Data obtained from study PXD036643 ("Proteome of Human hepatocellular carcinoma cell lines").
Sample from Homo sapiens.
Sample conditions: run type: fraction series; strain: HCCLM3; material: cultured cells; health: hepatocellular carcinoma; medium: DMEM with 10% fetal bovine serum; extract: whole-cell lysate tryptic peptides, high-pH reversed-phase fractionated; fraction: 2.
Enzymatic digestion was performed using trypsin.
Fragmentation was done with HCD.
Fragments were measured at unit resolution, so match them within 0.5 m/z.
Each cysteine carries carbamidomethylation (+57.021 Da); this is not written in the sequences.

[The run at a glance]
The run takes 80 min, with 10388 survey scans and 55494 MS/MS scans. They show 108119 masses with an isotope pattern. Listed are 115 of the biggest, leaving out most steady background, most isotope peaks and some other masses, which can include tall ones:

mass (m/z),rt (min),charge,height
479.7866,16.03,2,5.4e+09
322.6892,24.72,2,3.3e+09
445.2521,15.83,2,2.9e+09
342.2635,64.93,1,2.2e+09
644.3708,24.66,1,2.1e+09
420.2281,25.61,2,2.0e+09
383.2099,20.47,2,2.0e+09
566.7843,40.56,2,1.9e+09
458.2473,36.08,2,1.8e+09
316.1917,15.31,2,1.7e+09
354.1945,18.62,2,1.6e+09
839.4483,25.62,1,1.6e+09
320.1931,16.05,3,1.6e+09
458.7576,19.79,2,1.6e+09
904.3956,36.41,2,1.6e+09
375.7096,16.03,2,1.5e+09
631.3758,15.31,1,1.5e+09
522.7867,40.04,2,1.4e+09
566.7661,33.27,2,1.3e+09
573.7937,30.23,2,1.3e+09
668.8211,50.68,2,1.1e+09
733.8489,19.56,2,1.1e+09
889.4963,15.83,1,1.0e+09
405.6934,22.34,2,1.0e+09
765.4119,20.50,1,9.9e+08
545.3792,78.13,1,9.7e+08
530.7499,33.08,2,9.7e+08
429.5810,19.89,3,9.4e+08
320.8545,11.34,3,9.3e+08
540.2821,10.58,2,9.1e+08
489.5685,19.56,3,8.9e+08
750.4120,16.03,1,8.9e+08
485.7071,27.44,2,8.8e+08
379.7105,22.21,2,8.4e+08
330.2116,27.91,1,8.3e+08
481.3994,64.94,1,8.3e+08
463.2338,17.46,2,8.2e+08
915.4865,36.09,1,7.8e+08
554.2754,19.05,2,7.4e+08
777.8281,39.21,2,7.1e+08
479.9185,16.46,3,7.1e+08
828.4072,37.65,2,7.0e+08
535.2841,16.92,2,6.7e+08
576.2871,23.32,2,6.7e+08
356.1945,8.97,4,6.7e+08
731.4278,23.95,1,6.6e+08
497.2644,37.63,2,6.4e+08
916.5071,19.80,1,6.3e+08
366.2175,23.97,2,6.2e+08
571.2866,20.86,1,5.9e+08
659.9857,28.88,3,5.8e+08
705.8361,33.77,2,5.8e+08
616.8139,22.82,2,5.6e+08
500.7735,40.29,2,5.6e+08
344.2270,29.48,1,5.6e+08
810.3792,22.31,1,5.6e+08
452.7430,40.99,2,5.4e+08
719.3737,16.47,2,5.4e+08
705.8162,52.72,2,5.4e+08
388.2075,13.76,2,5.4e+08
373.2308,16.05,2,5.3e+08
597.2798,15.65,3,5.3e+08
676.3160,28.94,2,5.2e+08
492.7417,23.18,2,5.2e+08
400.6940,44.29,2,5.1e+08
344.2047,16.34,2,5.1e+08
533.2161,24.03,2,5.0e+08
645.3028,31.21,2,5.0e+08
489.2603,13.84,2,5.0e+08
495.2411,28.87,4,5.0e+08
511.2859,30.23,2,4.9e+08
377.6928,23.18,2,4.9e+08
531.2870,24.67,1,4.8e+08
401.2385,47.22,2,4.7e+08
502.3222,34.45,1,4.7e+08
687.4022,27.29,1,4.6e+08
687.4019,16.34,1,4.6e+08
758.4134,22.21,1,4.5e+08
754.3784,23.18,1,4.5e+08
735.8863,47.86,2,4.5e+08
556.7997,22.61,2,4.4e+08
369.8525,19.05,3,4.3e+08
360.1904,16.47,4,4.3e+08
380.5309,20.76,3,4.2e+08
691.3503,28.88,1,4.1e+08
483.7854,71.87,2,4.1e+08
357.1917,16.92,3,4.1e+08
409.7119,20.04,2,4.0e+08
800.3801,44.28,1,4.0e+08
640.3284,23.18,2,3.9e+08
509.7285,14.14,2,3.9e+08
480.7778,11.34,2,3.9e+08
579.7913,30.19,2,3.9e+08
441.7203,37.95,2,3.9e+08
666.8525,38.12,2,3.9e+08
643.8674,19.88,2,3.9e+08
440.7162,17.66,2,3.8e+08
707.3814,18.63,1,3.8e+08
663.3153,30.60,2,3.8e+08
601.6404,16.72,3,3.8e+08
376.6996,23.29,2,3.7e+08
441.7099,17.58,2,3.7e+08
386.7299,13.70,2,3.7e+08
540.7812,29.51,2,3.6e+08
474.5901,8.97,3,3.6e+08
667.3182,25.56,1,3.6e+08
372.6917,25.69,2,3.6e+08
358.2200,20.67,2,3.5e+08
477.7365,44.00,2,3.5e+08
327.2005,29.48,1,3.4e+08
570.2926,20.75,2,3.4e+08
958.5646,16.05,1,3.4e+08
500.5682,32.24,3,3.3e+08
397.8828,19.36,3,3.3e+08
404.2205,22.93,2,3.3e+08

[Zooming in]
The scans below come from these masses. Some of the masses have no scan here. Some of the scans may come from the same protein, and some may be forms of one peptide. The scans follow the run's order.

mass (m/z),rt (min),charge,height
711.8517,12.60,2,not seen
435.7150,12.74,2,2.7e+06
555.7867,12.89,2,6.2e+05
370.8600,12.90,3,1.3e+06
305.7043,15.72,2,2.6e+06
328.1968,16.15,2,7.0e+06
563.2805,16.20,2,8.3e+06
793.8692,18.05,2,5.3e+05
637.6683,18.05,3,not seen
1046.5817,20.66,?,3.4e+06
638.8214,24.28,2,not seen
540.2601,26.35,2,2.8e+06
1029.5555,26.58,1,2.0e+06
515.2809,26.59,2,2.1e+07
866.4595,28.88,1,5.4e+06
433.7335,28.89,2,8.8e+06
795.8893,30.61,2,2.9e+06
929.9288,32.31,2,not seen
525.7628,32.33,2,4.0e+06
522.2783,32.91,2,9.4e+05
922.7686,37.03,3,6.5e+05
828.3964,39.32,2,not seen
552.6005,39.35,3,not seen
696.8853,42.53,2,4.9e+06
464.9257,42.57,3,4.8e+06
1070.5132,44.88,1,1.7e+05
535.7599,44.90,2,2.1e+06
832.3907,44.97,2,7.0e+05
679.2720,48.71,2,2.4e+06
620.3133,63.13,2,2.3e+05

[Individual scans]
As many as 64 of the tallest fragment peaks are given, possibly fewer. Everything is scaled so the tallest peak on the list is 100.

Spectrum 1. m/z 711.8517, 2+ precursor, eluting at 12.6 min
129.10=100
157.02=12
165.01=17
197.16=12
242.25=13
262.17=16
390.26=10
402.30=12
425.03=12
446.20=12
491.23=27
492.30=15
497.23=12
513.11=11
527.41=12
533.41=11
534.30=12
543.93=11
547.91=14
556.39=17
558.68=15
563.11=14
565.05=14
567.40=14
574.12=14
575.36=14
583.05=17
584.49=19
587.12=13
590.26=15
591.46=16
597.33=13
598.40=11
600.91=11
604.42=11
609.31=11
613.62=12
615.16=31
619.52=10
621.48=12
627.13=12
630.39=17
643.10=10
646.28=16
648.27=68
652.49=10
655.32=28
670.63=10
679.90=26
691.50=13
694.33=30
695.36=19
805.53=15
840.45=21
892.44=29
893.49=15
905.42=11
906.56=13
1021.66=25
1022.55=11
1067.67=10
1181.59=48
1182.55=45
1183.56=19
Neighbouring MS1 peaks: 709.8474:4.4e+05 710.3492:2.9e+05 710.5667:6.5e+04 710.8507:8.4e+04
Call: IKCESNTVTQSR (firm)
From: Protein furry homolog-like (FRYL, O94915)
Labelled peaks: 262.17 = y2, 390.26 = y3, 491.23 = y4, 691.50 = y6, 805.53 = y7, 892.44 = y8, 1021.66 = y9, 1181.59 = y10, 591.46 = y10++, 655.32 = y11++, 242.25 = b2, 402.30 = b3, 590.26 = y5 or a5, 893.49 = y8 isotope, 1022.55 = y9 isotope, 1182.55 = y10 isotope

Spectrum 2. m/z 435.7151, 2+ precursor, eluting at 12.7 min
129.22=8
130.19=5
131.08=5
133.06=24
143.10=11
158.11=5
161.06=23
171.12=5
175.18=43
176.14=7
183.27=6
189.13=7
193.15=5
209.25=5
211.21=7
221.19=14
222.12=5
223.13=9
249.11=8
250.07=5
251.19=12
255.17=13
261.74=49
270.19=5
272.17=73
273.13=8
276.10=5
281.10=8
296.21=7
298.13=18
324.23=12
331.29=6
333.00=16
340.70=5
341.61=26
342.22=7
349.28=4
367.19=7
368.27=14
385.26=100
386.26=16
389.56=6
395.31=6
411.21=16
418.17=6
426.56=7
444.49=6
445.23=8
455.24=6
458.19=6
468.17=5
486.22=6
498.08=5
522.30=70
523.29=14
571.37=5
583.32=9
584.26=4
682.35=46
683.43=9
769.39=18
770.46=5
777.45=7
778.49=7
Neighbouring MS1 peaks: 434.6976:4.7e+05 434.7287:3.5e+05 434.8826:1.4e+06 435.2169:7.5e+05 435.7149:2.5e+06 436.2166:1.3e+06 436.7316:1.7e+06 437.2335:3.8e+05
Call: TSCHLPR (firm)
From: Abasic site processing protein HMCES (HMCES, Q96FZ2)
Labelled peaks: 175.18 = y1, 272.17 = y2, 385.26 = y3, 522.30 = y4, 261.74 = y4++, 682.35 = y5, 341.61 = y5++, 769.39 = y6, 189.13 = b2, 486.22 = b4, 158.11 = y1-NH3, 255.17 = y2-NH3, 368.27 = y3-NH3, 171.12 = b2-H2O, 468.17 = b4-H2O, 161.06 = a2, 458.19 = a4, 386.26 = y3 isotope, 523.29 = y4 isotope, 683.43 = y5 isotope, 770.46 = y6 isotope

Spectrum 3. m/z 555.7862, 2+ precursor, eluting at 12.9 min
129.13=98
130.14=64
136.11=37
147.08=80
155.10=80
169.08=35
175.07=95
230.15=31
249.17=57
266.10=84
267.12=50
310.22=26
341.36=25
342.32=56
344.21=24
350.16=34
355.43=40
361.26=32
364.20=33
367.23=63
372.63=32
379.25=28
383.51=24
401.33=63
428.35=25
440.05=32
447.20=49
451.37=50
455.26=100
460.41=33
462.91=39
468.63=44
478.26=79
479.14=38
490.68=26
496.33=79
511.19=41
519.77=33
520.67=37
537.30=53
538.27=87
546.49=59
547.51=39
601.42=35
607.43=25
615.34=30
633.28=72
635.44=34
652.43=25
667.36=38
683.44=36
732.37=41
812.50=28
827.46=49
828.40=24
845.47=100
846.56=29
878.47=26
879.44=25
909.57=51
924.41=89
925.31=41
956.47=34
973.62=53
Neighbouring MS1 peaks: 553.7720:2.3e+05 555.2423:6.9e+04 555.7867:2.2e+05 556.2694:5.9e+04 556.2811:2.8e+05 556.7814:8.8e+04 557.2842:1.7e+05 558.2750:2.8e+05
Call: HQLVHEGYK (firm)
From: Serine/threonine-protein phosphatase 6 catalytic subunit (PPP6C, O00743)
Labelled peaks: 147.08 = y1, 310.22 = y2, 367.23 = y3, 496.33 = y4, 633.28 = y5, 732.37 = y6, 845.47 = y7, 973.62 = y8, 266.10 = b2, 379.25 = b3, 478.26 = b4, 615.34 = b5, 129.13 = y1-H2O, 136.11 = immonium Y, 846.56 = y7 isotope

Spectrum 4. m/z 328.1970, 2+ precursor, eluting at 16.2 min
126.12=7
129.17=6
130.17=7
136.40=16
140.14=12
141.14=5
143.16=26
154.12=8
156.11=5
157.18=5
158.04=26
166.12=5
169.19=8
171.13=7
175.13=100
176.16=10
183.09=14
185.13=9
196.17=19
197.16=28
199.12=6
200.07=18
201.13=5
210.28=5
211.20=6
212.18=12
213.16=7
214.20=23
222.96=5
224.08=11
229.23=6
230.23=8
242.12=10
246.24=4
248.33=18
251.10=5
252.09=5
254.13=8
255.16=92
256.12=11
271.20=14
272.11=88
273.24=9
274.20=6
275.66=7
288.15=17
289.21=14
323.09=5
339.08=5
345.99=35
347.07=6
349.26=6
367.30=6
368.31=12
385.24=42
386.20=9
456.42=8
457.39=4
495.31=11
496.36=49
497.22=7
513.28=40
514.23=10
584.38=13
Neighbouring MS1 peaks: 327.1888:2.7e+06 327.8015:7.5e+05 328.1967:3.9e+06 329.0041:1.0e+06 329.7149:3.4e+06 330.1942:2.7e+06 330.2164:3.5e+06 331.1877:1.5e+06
Call: AAGAPLR (firm)
From: Isoform 2 of Stromal interaction molecule 2 (STIM2, Q9P246-2)
Labelled peaks: 175.13 = y1, 288.15 = y2, 385.24 = y3, 513.28 = y5, 584.38 = y6, 143.16 = b2, 200.07 = b3, 367.30 = y3-H2O, 271.20 = b4 or y2-NH3, 368.31 = b5 or y3-NH3, 386.20 = y3 isotope, 514.23 = y5 isotope

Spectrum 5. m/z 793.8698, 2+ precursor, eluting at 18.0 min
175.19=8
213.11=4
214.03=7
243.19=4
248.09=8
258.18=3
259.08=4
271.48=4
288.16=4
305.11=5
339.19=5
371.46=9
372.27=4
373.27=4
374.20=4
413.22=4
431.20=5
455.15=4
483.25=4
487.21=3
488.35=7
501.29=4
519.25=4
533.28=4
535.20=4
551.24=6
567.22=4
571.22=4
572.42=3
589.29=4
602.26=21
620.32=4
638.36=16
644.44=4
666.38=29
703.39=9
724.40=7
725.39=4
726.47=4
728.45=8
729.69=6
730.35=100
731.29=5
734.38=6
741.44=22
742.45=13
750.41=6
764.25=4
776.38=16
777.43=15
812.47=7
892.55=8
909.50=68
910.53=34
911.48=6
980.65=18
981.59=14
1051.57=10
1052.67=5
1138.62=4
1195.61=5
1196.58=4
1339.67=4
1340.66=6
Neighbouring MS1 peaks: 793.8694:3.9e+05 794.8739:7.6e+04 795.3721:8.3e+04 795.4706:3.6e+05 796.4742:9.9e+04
Call: SCGSGSAAPAPGVGQQR (firm)
From: Choline kinase alpha (CHKA, P35790)
Labelled peaks: 175.19 = y1, 488.35 = y4, 644.44 = y6, 741.44 = y7, 812.47 = y8, 909.50 = y9, 980.65 = y10, 1051.57 = y11, 1195.61 = y13, 1339.67 = y15, 750.41 = y16++, 248.09 = b2, 305.11 = b3, 413.22 = y3-H2O, 724.40 = y7-NH3, 892.55 = y9-NH3, 725.39 = y7-NH3 isotope, 742.45 = y7 isotope, 910.53 = y9 isotope, 981.59 = y10 isotope, 1052.67 = y11 isotope, 1196.58 = y13 isotope

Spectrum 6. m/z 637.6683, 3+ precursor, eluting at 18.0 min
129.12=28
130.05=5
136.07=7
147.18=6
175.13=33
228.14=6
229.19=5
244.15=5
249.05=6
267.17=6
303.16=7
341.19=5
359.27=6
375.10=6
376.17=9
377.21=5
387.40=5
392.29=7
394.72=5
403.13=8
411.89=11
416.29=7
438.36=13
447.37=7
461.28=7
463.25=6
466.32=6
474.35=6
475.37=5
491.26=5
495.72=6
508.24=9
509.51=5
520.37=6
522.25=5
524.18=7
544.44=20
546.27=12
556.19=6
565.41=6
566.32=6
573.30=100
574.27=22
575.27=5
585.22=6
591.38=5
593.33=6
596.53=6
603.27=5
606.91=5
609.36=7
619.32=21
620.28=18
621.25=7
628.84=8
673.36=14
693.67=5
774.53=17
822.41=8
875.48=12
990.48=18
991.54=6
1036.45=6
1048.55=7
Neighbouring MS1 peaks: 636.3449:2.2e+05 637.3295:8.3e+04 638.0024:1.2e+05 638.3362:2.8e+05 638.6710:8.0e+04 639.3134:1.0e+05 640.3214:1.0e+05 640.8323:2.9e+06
Call: AKEHVQEVDTTEQLKR (firm)
From: Myelin regulatory factor (MYRF, Q9Y2G1)
Labelled peaks: 175.13 = y1, 303.16 = y2, 416.29 = y3, 544.44 = y4, 673.36 = y5, 774.53 = y6, 875.48 = y7, 438.36 = y7++, 990.48 = y8, 495.72 = y8++, 466.32 = b4, 822.41 = b7, 411.89 = b7++, 461.28 = b8++, 1036.45 = b9, 991.54 = y8 isotope

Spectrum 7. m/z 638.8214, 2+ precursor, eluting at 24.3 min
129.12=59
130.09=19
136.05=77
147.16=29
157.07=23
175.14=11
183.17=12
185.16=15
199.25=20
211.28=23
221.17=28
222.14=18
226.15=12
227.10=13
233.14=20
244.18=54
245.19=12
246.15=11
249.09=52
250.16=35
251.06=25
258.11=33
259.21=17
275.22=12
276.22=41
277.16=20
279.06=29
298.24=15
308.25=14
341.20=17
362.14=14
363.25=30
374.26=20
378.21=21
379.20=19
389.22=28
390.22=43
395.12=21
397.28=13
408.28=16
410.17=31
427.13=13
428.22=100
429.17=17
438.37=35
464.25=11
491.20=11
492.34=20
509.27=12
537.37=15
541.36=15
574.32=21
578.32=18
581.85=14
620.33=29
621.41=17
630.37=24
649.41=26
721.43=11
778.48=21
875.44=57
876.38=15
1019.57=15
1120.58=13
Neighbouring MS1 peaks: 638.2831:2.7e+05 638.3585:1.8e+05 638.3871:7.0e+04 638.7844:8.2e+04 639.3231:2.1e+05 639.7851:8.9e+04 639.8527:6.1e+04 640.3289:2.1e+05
Call: GVTGSPEASISGSK (firm)
From: Neuroblast differentiation-associated protein AHNAK (AHNAK, Q09666)
Labelled peaks: 147.16 = y1, 378.21 = y4, 491.20 = y5, 578.32 = y6, 649.41 = y7, 778.48 = y8, 875.44 = y9, 438.37 = y9++, 1019.57 = y11, 1120.58 = y12, 157.07 = b2, 258.11 = b3, 129.12 = a2, 374.26 = a5, 876.38 = y9 isotope

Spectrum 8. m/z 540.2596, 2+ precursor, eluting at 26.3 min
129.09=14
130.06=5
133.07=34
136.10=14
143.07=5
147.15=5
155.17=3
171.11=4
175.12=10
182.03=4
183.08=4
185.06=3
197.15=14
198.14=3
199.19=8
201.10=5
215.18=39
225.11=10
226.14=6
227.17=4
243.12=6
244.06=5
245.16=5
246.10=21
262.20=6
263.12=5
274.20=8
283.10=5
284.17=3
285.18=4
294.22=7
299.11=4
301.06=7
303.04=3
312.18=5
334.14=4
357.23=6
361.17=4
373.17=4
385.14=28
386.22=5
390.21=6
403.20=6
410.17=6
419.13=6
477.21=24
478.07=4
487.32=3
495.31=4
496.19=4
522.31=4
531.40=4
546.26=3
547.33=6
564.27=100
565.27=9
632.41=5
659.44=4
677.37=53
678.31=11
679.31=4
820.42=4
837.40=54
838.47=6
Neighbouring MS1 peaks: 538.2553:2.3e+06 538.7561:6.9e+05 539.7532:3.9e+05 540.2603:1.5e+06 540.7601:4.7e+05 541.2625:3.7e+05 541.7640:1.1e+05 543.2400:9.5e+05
Call: ELCLSSQSR (firm)
From: Dynamin-binding protein (DNMBP, Q6XZF7)
Labelled peaks: 175.12 = y1, 262.20 = y2, 390.21 = y3, 477.21 = y4, 564.27 = y5, 677.37 = y6, 837.40 = y7, 243.12 = b2, 403.20 = b3, 373.17 = y3-NH3, 546.26 = y5-H2O, 547.33 = y5-NH3, 659.44 = y6-H2O, 820.42 = y7-NH3, 225.11 = b2-H2O, 385.14 = b3-H2O, 215.18 = a2, 386.22 = b3-H2O isotope, 478.07 = y4 isotope, 565.27 = y5 isotope, 678.31 = y6 isotope, 838.47 = y7 isotope

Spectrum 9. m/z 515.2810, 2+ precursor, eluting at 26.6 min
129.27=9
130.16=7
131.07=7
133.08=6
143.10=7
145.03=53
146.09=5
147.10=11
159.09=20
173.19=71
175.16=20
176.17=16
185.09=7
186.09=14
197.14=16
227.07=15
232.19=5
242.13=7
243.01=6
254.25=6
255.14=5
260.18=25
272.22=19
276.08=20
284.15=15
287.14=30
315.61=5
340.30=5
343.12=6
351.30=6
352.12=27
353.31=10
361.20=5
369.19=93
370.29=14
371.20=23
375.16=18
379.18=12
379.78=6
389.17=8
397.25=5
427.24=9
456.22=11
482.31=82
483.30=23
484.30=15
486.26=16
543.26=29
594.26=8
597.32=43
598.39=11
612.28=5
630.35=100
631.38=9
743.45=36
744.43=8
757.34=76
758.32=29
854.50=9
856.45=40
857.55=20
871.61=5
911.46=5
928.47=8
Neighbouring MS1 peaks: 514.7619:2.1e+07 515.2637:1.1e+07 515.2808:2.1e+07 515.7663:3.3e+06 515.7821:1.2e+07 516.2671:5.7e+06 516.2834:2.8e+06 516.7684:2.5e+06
Call: TGQISGPEIK (firm)
From: Neuroblast differentiation-associated protein AHNAK (AHNAK, Q09666)
Labelled peaks: 147.10 = y1, 260.18 = y2, 389.17 = y3, 486.26 = y4, 543.26 = y5, 272.22 = y5++, 630.35 = y6, 315.61 = y6++, 743.45 = y7, 871.61 = y8, 928.47 = y9, 159.09 = b2, 287.14 = b3, 242.13 = y2-H2O, 371.20 = y3-H2O, 612.28 = y6-H2O, 854.50 = y8-NH3, 911.46 = y9-NH3, 131.07 = a2, 631.38 = y6 isotope, 744.43 = y7 isotope

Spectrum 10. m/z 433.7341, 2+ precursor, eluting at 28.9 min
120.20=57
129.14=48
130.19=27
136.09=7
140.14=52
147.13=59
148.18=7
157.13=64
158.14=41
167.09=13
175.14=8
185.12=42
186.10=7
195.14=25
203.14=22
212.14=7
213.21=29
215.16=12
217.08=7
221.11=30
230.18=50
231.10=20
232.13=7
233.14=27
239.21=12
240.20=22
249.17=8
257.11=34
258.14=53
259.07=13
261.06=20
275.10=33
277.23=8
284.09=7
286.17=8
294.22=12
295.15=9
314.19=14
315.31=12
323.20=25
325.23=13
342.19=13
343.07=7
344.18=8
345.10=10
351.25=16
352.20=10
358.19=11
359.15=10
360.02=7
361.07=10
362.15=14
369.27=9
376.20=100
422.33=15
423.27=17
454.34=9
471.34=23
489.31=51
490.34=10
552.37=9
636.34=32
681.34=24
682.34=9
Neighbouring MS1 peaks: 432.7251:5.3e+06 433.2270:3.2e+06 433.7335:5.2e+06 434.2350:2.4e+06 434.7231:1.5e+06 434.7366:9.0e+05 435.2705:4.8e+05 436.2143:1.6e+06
Call: ETFLTQK (firm)
From: Nuclear pore complex protein Nup98-Nup96 (NUP98, P52948)
Labelled peaks: 147.13 = y1, 275.10 = y2, 376.20 = y3, 489.31 = y4, 636.34 = y5, 369.27 = y6++, 231.10 = b2, 129.14 = y1-H2O, 257.11 = y2-H2O, 358.19 = y3-H2O, 203.14 = a2, 120.20 = immonium F, 490.34 = y4 isotope

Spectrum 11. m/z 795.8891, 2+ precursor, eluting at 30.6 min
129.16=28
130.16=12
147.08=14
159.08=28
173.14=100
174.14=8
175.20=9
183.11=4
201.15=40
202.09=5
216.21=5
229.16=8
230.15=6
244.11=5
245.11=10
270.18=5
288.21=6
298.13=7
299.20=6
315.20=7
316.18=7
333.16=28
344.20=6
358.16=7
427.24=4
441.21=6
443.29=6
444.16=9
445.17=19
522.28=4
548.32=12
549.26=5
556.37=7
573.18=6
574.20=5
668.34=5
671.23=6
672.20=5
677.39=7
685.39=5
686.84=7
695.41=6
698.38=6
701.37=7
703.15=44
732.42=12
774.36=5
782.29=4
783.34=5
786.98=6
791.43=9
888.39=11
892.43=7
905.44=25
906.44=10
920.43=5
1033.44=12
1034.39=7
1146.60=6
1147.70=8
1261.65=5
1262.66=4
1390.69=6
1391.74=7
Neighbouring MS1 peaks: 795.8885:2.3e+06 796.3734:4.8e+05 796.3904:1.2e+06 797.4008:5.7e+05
Call: TVEDLKNNESQWK (firm)
From: Ubiquitin conjugation factor E4 B (UBE4B, O95155)
Labelled peaks: 147.08 = y1, 333.16 = y2, 548.32 = y4, 677.39 = y5, 791.43 = y6, 905.44 = y7, 1033.44 = y8, 1146.60 = y9, 1261.65 = y10, 1390.69 = y11, 201.15 = b2, 445.17 = b4, 129.16 = y1-H2O, 315.20 = y2-H2O, 443.29 = y3-H2O, 774.36 = y6-NH3, 888.39 = y7-NH3, 183.11 = b2-H2O, 427.24 = b4-H2O, 668.34 = b6-H2O, 783.34 = b7-NH3, 173.14 = a2, 444.16 = y3-NH3 or y7-H2O++, 786.98 = precursor-H2O++, 159.08 = immonium W, 549.26 = y4 isotope, 906.44 = y7 isotope, 1034.39 = y8 isotope, 1262.66 = y10 isotope

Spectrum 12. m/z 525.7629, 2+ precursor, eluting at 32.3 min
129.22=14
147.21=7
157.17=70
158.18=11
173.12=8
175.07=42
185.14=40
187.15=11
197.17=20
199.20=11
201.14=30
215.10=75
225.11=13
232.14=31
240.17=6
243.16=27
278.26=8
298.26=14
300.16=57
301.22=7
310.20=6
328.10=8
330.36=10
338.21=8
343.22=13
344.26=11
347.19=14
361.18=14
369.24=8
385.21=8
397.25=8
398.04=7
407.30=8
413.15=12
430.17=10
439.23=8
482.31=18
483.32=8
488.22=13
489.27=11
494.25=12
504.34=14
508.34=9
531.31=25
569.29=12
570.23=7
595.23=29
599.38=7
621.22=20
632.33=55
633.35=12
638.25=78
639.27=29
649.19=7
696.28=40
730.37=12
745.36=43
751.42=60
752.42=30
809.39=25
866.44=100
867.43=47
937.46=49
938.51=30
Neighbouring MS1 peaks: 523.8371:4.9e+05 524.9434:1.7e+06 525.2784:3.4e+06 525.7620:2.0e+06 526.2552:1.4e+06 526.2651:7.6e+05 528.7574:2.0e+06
Call: LADINYEGR (firm)
From: Nuclear pore complex protein Nup98-Nup96 (NUP98, P52948)
Labelled peaks: 175.07 = y1, 232.14 = y2, 361.18 = y3, 638.25 = y5, 751.42 = y6, 866.44 = y7, 937.46 = y8, 185.14 = b2, 300.16 = b3, 413.15 = b4, 215.10 = y2-NH3, 343.22 = y3-H2O, 621.22 = y5-NH3, 157.17 = a2, 385.21 = a4, 639.27 = y5 isotope, 752.42 = y6 isotope, 867.43 = y7 isotope, 938.51 = y8 isotope

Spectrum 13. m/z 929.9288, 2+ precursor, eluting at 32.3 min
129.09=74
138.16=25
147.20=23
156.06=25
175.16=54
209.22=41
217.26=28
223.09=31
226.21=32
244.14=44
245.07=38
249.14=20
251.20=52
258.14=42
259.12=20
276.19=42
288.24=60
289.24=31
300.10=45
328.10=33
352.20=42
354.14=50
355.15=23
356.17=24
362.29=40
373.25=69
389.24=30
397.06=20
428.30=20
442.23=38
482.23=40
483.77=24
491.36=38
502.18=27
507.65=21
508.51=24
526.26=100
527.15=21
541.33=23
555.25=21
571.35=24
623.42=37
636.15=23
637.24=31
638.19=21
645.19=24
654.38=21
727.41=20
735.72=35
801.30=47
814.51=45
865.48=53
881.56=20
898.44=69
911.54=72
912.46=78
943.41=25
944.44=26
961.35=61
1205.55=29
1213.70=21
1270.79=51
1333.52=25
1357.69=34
Call: KDEESGGGSNPFQHLEK (firm)
From: Coatomer subunit gamma-1 (COPG1, Q9Y678)
Labelled peaks: 147.20 = y1, 276.19 = y2, 389.24 = y3, 526.26 = y4, 654.38 = y5, 801.30 = y6, 898.44 = y7, 1213.70 = y11, 1270.79 = y12, 1357.69 = y13, 244.14 = b2, 373.25 = b3, 502.18 = b4, 961.35 = b10, 1205.55 = b12, 1333.52 = b13, 129.09 = y1-H2O, 541.33 = y9-H2O++, 226.21 = b2-H2O, 356.17 = b3-NH3, 571.35 = b5-H2O, 943.41 = b10-H2O, 944.44 = b10-NH3, 527.15 = y4 isotope

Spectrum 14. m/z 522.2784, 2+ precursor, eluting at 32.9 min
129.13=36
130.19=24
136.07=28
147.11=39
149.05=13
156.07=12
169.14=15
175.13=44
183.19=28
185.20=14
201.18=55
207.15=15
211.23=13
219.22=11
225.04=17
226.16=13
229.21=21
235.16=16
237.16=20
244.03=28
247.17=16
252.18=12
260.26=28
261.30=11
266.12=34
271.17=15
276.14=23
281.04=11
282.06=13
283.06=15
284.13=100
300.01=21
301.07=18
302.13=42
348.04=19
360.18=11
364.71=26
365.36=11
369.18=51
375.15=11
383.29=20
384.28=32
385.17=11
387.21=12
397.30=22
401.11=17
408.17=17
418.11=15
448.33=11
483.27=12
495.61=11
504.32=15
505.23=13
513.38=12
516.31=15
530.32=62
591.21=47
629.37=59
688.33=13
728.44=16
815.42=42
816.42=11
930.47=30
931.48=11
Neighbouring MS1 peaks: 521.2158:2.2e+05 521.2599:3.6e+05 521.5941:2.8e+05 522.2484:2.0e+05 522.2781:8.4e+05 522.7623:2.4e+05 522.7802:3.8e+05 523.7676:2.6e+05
Call: EGDIVFVHK (firm)
From: E3 ubiquitin-protein ligase SH3RF1 (SH3RF1, Q7Z6J0) (or a close relative)
Labelled peaks: 147.11 = y1, 284.13 = y2, 383.29 = y3, 530.32 = y4, 629.37 = y5, 302.13 = b3, 129.13 = y1-H2O, 169.14 = b2-H2O, 387.21 = a4, 266.12 = y2-H2O or y4++, 513.38 = precursor-H2O++

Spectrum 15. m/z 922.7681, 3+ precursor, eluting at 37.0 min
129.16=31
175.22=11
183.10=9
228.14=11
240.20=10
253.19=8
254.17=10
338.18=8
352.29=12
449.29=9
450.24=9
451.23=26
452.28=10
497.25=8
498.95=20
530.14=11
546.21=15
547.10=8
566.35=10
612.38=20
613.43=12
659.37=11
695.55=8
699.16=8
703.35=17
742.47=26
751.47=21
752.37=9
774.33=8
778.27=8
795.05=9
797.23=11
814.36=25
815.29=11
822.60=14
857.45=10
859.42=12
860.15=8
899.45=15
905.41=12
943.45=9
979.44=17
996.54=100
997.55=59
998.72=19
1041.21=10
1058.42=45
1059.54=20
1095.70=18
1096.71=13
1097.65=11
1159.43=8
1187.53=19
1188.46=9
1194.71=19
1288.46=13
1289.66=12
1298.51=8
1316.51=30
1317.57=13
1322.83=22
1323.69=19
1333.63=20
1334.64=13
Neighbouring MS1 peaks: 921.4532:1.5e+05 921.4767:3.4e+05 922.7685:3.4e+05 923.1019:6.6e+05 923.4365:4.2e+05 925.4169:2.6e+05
Call: RPNEDSDEDEEKGAVVPPVHDIYR (firm)
From: Cleavage stimulation factor subunit 3 (CSTF3, Q12996)
Labelled peaks: 175.22 = y1, 338.18 = y2, 451.23 = y3, 566.35 = y4, 703.35 = y5, 352.29 = y5++, 899.45 = y7, 996.54 = y8, 498.95 = y8++, 1095.70 = y9, 1194.71 = y10, 1322.83 = y12, 254.17 = b2, 497.25 = b4, 612.38 = b5, 699.16 = b6, 814.36 = b7, 943.45 = b8, 1058.42 = b9, 1187.53 = b10, 1316.51 = b11, 751.47 = b13++, 1298.51 = b11-H2O, 742.47 = b13-H2O++, 129.16 = a1, 1159.43 = a10, 452.28 = y3 isotope, 815.29 = b7 isotope, 997.55 = y8 isotope, 1059.54 = b9 isotope, 1096.71 = y9 isotope, 1188.46 = b10 isotope, 1317.57 = b11 isotope, 1323.69 = y12 isotope

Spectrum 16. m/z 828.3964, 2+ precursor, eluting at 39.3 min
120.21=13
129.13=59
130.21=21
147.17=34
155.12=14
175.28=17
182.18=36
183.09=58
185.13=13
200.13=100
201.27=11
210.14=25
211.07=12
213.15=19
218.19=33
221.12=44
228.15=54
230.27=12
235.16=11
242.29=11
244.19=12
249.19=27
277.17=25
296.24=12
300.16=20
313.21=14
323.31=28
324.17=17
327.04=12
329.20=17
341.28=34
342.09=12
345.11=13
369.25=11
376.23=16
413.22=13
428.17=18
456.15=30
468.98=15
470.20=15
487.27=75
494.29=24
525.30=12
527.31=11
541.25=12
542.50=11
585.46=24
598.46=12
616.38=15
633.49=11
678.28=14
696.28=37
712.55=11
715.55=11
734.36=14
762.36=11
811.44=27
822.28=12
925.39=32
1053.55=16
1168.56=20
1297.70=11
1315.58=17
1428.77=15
Call: QVIFDKNDSDFEAK (firm)
From: Ubiquitin-associated protein 2 (UBAP2, Q5T6F2)
Labelled peaks: 147.17 = y1, 218.19 = y2, 494.29 = y4, 696.28 = y6, 811.44 = y7, 925.39 = y8, 1053.55 = y9, 527.31 = y9++, 1168.56 = y10, 1315.58 = y11, 1428.77 = y12, 228.15 = b2, 341.28 = b3, 129.13 = y1-H2O, 329.20 = y3-H2O, 678.28 = y6-H2O, 210.14 = b2-H2O, 323.31 = b3-H2O, 200.13 = a2, 313.21 = a3, 120.21 = immonium F

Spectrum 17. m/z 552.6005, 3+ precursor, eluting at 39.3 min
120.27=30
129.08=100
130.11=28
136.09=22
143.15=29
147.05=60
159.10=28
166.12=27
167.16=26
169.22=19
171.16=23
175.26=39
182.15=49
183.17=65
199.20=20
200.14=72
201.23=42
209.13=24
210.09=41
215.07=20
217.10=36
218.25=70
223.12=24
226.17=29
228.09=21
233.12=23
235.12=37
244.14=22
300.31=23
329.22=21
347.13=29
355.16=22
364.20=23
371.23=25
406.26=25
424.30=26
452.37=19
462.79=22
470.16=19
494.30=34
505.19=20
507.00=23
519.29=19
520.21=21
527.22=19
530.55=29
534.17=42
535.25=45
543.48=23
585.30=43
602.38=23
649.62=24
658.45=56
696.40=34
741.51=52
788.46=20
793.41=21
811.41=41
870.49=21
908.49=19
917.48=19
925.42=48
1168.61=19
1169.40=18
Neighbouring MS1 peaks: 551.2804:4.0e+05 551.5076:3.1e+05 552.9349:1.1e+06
Same neutral mass as scan 16, in a different charge state and at about the same time. Shared peaks include that scan's y1, y2, y4, y6, y7, y8, y9++ and y10.
Call: QVIFDKNDSDFEAK (firm)
From: Ubiquitin-associated protein 2 (UBAP2, Q5T6F2)
Labelled peaks: 147.05 = y1, 218.25 = y2, 347.13 = y3, 494.30 = y4, 696.40 = y6, 811.41 = y7, 406.26 = y7++, 925.42 = y8, 527.22 = y9++, 1168.61 = y10, 658.45 = y11++, 228.09 = b2, 129.08 = y1-H2O, 329.22 = y3-H2O, 793.41 = y7-H2O, 200.14 = a2 or y2-H2O, 120.27 = immonium F

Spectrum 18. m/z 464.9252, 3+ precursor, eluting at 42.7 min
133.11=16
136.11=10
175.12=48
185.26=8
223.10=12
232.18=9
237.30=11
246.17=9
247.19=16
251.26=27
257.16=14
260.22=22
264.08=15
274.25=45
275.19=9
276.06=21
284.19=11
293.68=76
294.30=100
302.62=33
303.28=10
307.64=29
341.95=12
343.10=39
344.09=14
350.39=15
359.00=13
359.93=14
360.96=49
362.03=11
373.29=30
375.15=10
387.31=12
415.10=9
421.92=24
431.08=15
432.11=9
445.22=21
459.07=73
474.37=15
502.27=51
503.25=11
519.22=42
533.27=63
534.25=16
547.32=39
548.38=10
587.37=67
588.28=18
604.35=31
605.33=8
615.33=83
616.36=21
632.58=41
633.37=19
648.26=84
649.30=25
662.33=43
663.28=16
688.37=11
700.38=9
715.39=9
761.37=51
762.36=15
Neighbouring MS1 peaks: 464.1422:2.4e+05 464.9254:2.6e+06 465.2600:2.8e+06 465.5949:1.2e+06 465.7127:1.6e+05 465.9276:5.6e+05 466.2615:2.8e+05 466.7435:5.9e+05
Call: KFQEALEMLRK (firm)
From: Sodium channel protein type 10 subunit alpha (SCN10A, Q9Y5Y9)
Labelled peaks: 303.28 = y2, 547.32 = y4, 274.25 = y4++, 431.08 = y7++, 373.29 = y9+++, 276.06 = b2, 533.27 = b4, 604.35 = b5, 302.62 = b5++, 459.07 = precursor-H2O+++, 534.25 = b4 isotope, 548.38 = y4 isotope, 605.33 = b5 isotope

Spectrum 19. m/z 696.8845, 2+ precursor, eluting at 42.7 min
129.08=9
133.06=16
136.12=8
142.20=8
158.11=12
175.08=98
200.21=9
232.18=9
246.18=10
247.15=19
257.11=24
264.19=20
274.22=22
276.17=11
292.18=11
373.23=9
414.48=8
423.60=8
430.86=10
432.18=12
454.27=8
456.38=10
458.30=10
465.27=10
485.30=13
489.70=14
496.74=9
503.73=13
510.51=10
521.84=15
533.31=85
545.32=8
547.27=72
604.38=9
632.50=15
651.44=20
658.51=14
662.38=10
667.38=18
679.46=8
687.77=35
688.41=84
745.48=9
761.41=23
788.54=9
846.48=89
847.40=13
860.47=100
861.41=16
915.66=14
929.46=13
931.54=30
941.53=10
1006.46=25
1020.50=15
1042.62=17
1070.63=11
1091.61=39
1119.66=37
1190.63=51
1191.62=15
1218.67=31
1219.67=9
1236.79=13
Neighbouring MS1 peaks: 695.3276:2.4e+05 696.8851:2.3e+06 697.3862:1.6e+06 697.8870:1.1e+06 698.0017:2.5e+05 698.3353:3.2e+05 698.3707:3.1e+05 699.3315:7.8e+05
The same neutral mass as scan 18, in a different charge state and at about the same time. Recurring here: scan 18's b2, b4, b5, y4 and y7++.
Call: KFQEALEMLRK (tentative)
From: Sodium channel protein type 10 subunit alpha (SCN10A, Q9Y5Y9), if the peptide is right
Labelled peaks: 547.27 = y4, 860.47 = y7, 430.86 = y7++, 276.17 = b2, 533.31 = b4, 604.38 = b5, 846.48 = b7, 129.08 = y1-H2O, 687.77 = precursor-H2O++, 847.40 = b7 isotope, 861.41 = y7 isotope

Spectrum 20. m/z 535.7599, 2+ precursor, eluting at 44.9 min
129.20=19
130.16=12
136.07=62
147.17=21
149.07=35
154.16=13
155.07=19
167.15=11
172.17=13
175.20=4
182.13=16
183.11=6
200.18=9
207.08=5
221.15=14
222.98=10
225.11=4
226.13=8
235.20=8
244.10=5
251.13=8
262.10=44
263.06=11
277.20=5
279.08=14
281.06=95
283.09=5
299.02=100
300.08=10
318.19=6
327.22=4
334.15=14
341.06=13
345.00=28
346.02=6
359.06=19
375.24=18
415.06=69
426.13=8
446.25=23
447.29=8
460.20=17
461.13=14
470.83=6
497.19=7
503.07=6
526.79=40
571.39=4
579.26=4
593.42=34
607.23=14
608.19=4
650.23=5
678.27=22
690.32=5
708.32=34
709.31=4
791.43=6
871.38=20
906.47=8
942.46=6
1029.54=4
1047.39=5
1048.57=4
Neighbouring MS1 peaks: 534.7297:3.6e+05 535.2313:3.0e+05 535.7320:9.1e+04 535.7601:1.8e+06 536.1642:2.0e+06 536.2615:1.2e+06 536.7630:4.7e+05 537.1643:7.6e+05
Call: QAYDFALDK (firm)
From: Cleavage stimulation factor subunit 3 (CSTF3, Q12996)
Labelled peaks: 147.17 = y1, 262.10 = y2, 375.24 = y3, 446.25 = y4, 593.42 = y5, 708.32 = y6, 871.38 = y7, 942.46 = y8, 200.18 = b2, 244.10 = y2-H2O, 690.32 = y6-H2O, 182.13 = b2-H2O, 460.20 = b4-H2O, 607.23 = b5-H2O, 678.27 = b6-H2O, 791.43 = b7-H2O, 906.47 = b8-H2O, 172.17 = a2, 526.79 = precursor-H2O++, 136.07 = immonium Y, 447.29 = y4 isotope, 709.31 = y6 isotope

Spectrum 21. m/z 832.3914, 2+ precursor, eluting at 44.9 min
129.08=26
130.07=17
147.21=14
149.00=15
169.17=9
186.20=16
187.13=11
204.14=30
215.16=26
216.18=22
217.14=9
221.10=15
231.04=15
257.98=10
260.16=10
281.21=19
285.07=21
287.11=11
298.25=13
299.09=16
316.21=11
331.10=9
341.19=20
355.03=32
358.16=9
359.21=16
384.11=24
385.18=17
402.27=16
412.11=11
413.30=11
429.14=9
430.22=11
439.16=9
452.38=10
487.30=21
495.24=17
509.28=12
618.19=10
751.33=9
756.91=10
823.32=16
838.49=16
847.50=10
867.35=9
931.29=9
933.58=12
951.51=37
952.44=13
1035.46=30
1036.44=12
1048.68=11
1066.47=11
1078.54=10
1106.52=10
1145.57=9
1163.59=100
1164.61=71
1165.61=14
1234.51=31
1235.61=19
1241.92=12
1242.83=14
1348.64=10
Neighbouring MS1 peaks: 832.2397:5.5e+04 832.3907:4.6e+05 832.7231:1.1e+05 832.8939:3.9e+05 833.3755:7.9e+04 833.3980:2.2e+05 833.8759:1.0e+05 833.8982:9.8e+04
Call: none found

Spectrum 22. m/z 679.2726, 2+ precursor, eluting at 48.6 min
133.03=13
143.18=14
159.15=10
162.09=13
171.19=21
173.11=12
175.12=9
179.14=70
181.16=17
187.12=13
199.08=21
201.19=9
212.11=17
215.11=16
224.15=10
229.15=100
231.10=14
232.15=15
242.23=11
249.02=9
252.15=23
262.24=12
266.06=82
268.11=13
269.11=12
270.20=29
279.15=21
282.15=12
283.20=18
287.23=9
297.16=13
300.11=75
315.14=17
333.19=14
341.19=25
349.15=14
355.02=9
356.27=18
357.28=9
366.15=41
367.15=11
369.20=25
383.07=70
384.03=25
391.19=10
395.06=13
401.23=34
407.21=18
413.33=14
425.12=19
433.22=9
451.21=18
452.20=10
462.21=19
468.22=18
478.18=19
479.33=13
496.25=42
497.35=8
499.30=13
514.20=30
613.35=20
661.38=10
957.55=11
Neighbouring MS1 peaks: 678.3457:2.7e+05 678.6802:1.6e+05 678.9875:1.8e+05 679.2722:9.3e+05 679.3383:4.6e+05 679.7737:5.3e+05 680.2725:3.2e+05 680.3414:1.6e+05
Call: EDPTAVACTFSC (fair)
From: Coatomer subunit gamma-1 (COPG1, Q9Y678), if the peptide is right
Labelled peaks: 179.14 = y1, 266.06 = y2, 613.35 = b6, 425.12 = b4-H2O, 496.25 = b5-H2O, 514.20 = y4 or b5, 497.35 = b5-H2O isotope

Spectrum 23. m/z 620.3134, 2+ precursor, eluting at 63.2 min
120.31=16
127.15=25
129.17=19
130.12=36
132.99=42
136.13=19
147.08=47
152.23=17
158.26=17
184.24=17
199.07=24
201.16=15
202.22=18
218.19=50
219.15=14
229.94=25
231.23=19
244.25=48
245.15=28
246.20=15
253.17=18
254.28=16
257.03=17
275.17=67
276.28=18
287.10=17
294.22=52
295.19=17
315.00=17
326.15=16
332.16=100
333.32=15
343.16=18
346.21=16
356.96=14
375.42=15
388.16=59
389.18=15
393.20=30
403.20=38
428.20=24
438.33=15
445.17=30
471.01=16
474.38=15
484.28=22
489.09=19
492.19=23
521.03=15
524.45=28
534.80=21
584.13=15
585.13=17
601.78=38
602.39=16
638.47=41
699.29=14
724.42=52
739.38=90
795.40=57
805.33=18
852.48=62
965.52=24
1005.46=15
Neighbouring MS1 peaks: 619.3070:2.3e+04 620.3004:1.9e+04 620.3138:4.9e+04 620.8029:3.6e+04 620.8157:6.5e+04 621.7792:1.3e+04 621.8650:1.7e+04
Call: CGNIASIMVFK (firm)
From: Serine/threonine-protein phosphatase 6 catalytic subunit (PPP6C, O00743)
Labelled peaks: 147.08 = y1, 294.22 = y2, 393.20 = y3, 524.45 = y4, 724.42 = y6, 795.40 = y7, 218.19 = b2, 332.16 = b3, 445.17 = b4, 129.17 = y1-H2O, 130.12 = y1-NH3, 315.00 = b3-NH3, 428.20 = b4-NH3, 699.29 = b7-NH3, 132.99 = a1

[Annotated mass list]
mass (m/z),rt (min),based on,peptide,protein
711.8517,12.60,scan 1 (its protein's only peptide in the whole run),IKCESNTVTQSR,FRYL (rests on one peptide)
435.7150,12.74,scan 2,TSCHLPR,HMCES
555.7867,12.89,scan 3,HQLVHEGYK,PPP6C
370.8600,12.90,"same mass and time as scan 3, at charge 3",HQLVHEGYK,PPP6C
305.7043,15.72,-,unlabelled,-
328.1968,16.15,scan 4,AAGAPLR,STIM2
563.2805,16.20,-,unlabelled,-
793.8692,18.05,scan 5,SCGSGSAAPAPGVGQQR,CHKA
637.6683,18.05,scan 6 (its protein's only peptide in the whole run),AKEHVQEVDTTEQLKR,MYRF (rests on one peptide)
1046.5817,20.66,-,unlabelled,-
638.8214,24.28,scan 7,GVTGSPEASISGSK,AHNAK
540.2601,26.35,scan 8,ELCLSSQSR,DNMBP
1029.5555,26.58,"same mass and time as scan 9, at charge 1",TGQISGPEIK,AHNAK
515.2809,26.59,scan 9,TGQISGPEIK,AHNAK
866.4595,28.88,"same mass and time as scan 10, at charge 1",ETFLTQK,NUP98
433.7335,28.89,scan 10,ETFLTQK,NUP98
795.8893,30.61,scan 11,TVEDLKNNESQWK,UBE4B
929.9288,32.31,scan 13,KDEESGGGSNPFQHLEK,COPG1
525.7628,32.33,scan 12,LADINYEGR,NUP98
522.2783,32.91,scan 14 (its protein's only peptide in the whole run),EGDIVFVHK,SH3RF1 (or a close relative) (rests on one peptide)
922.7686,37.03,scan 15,RPNEDSDEDEEKGAVVPPVHDIYR,CSTF3
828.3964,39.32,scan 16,QVIFDKNDSDFEAK,UBAP2
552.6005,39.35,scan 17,QVIFDKNDSDFEAK,UBAP2
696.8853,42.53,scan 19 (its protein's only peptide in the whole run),KFQEALEMLRK (uncertain),"SCN10A, if the peptide is right (rests on one peptide)"
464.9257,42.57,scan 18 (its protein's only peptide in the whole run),KFQEALEMLRK,SCN10A (rests on one peptide)
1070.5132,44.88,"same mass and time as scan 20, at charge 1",QAYDFALDK,CSTF3
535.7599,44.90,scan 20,QAYDFALDK,CSTF3
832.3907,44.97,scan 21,unlabelled,-
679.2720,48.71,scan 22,EDPTAVACTFSC (uncertain),"COPG1, if the peptide is right"
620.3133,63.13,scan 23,CGNIASIMVFK,PPP6C

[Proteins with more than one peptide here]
- Scans 3 and 23: 2 peptides of Serine/threonine-protein phosphatase 6 catalytic subunit (PPP6C, O00743). These scans cover residues 237-245 and 265-275 of its 305 residues.
- Scans 7 and 9: 2 peptides of Neuroblast differentiation-associated protein AHNAK (AHNAK, Q09666). These scans cover residues 5515-5524 and 5727-5740 of its 5890 residues.
- Scans 10 and 12: 2 peptides of Nuclear pore complex protein Nup98-Nup96 (NUP98, P52948). These scans cover residues 843-851 and 1602-1608 of its 1817 residues.
- Scans 15 and 20: 2 peptides of Cleavage stimulation factor subunit 3 (CSTF3, Q12996). These scans cover residues 124-132 and 686-709 of its 717 residues.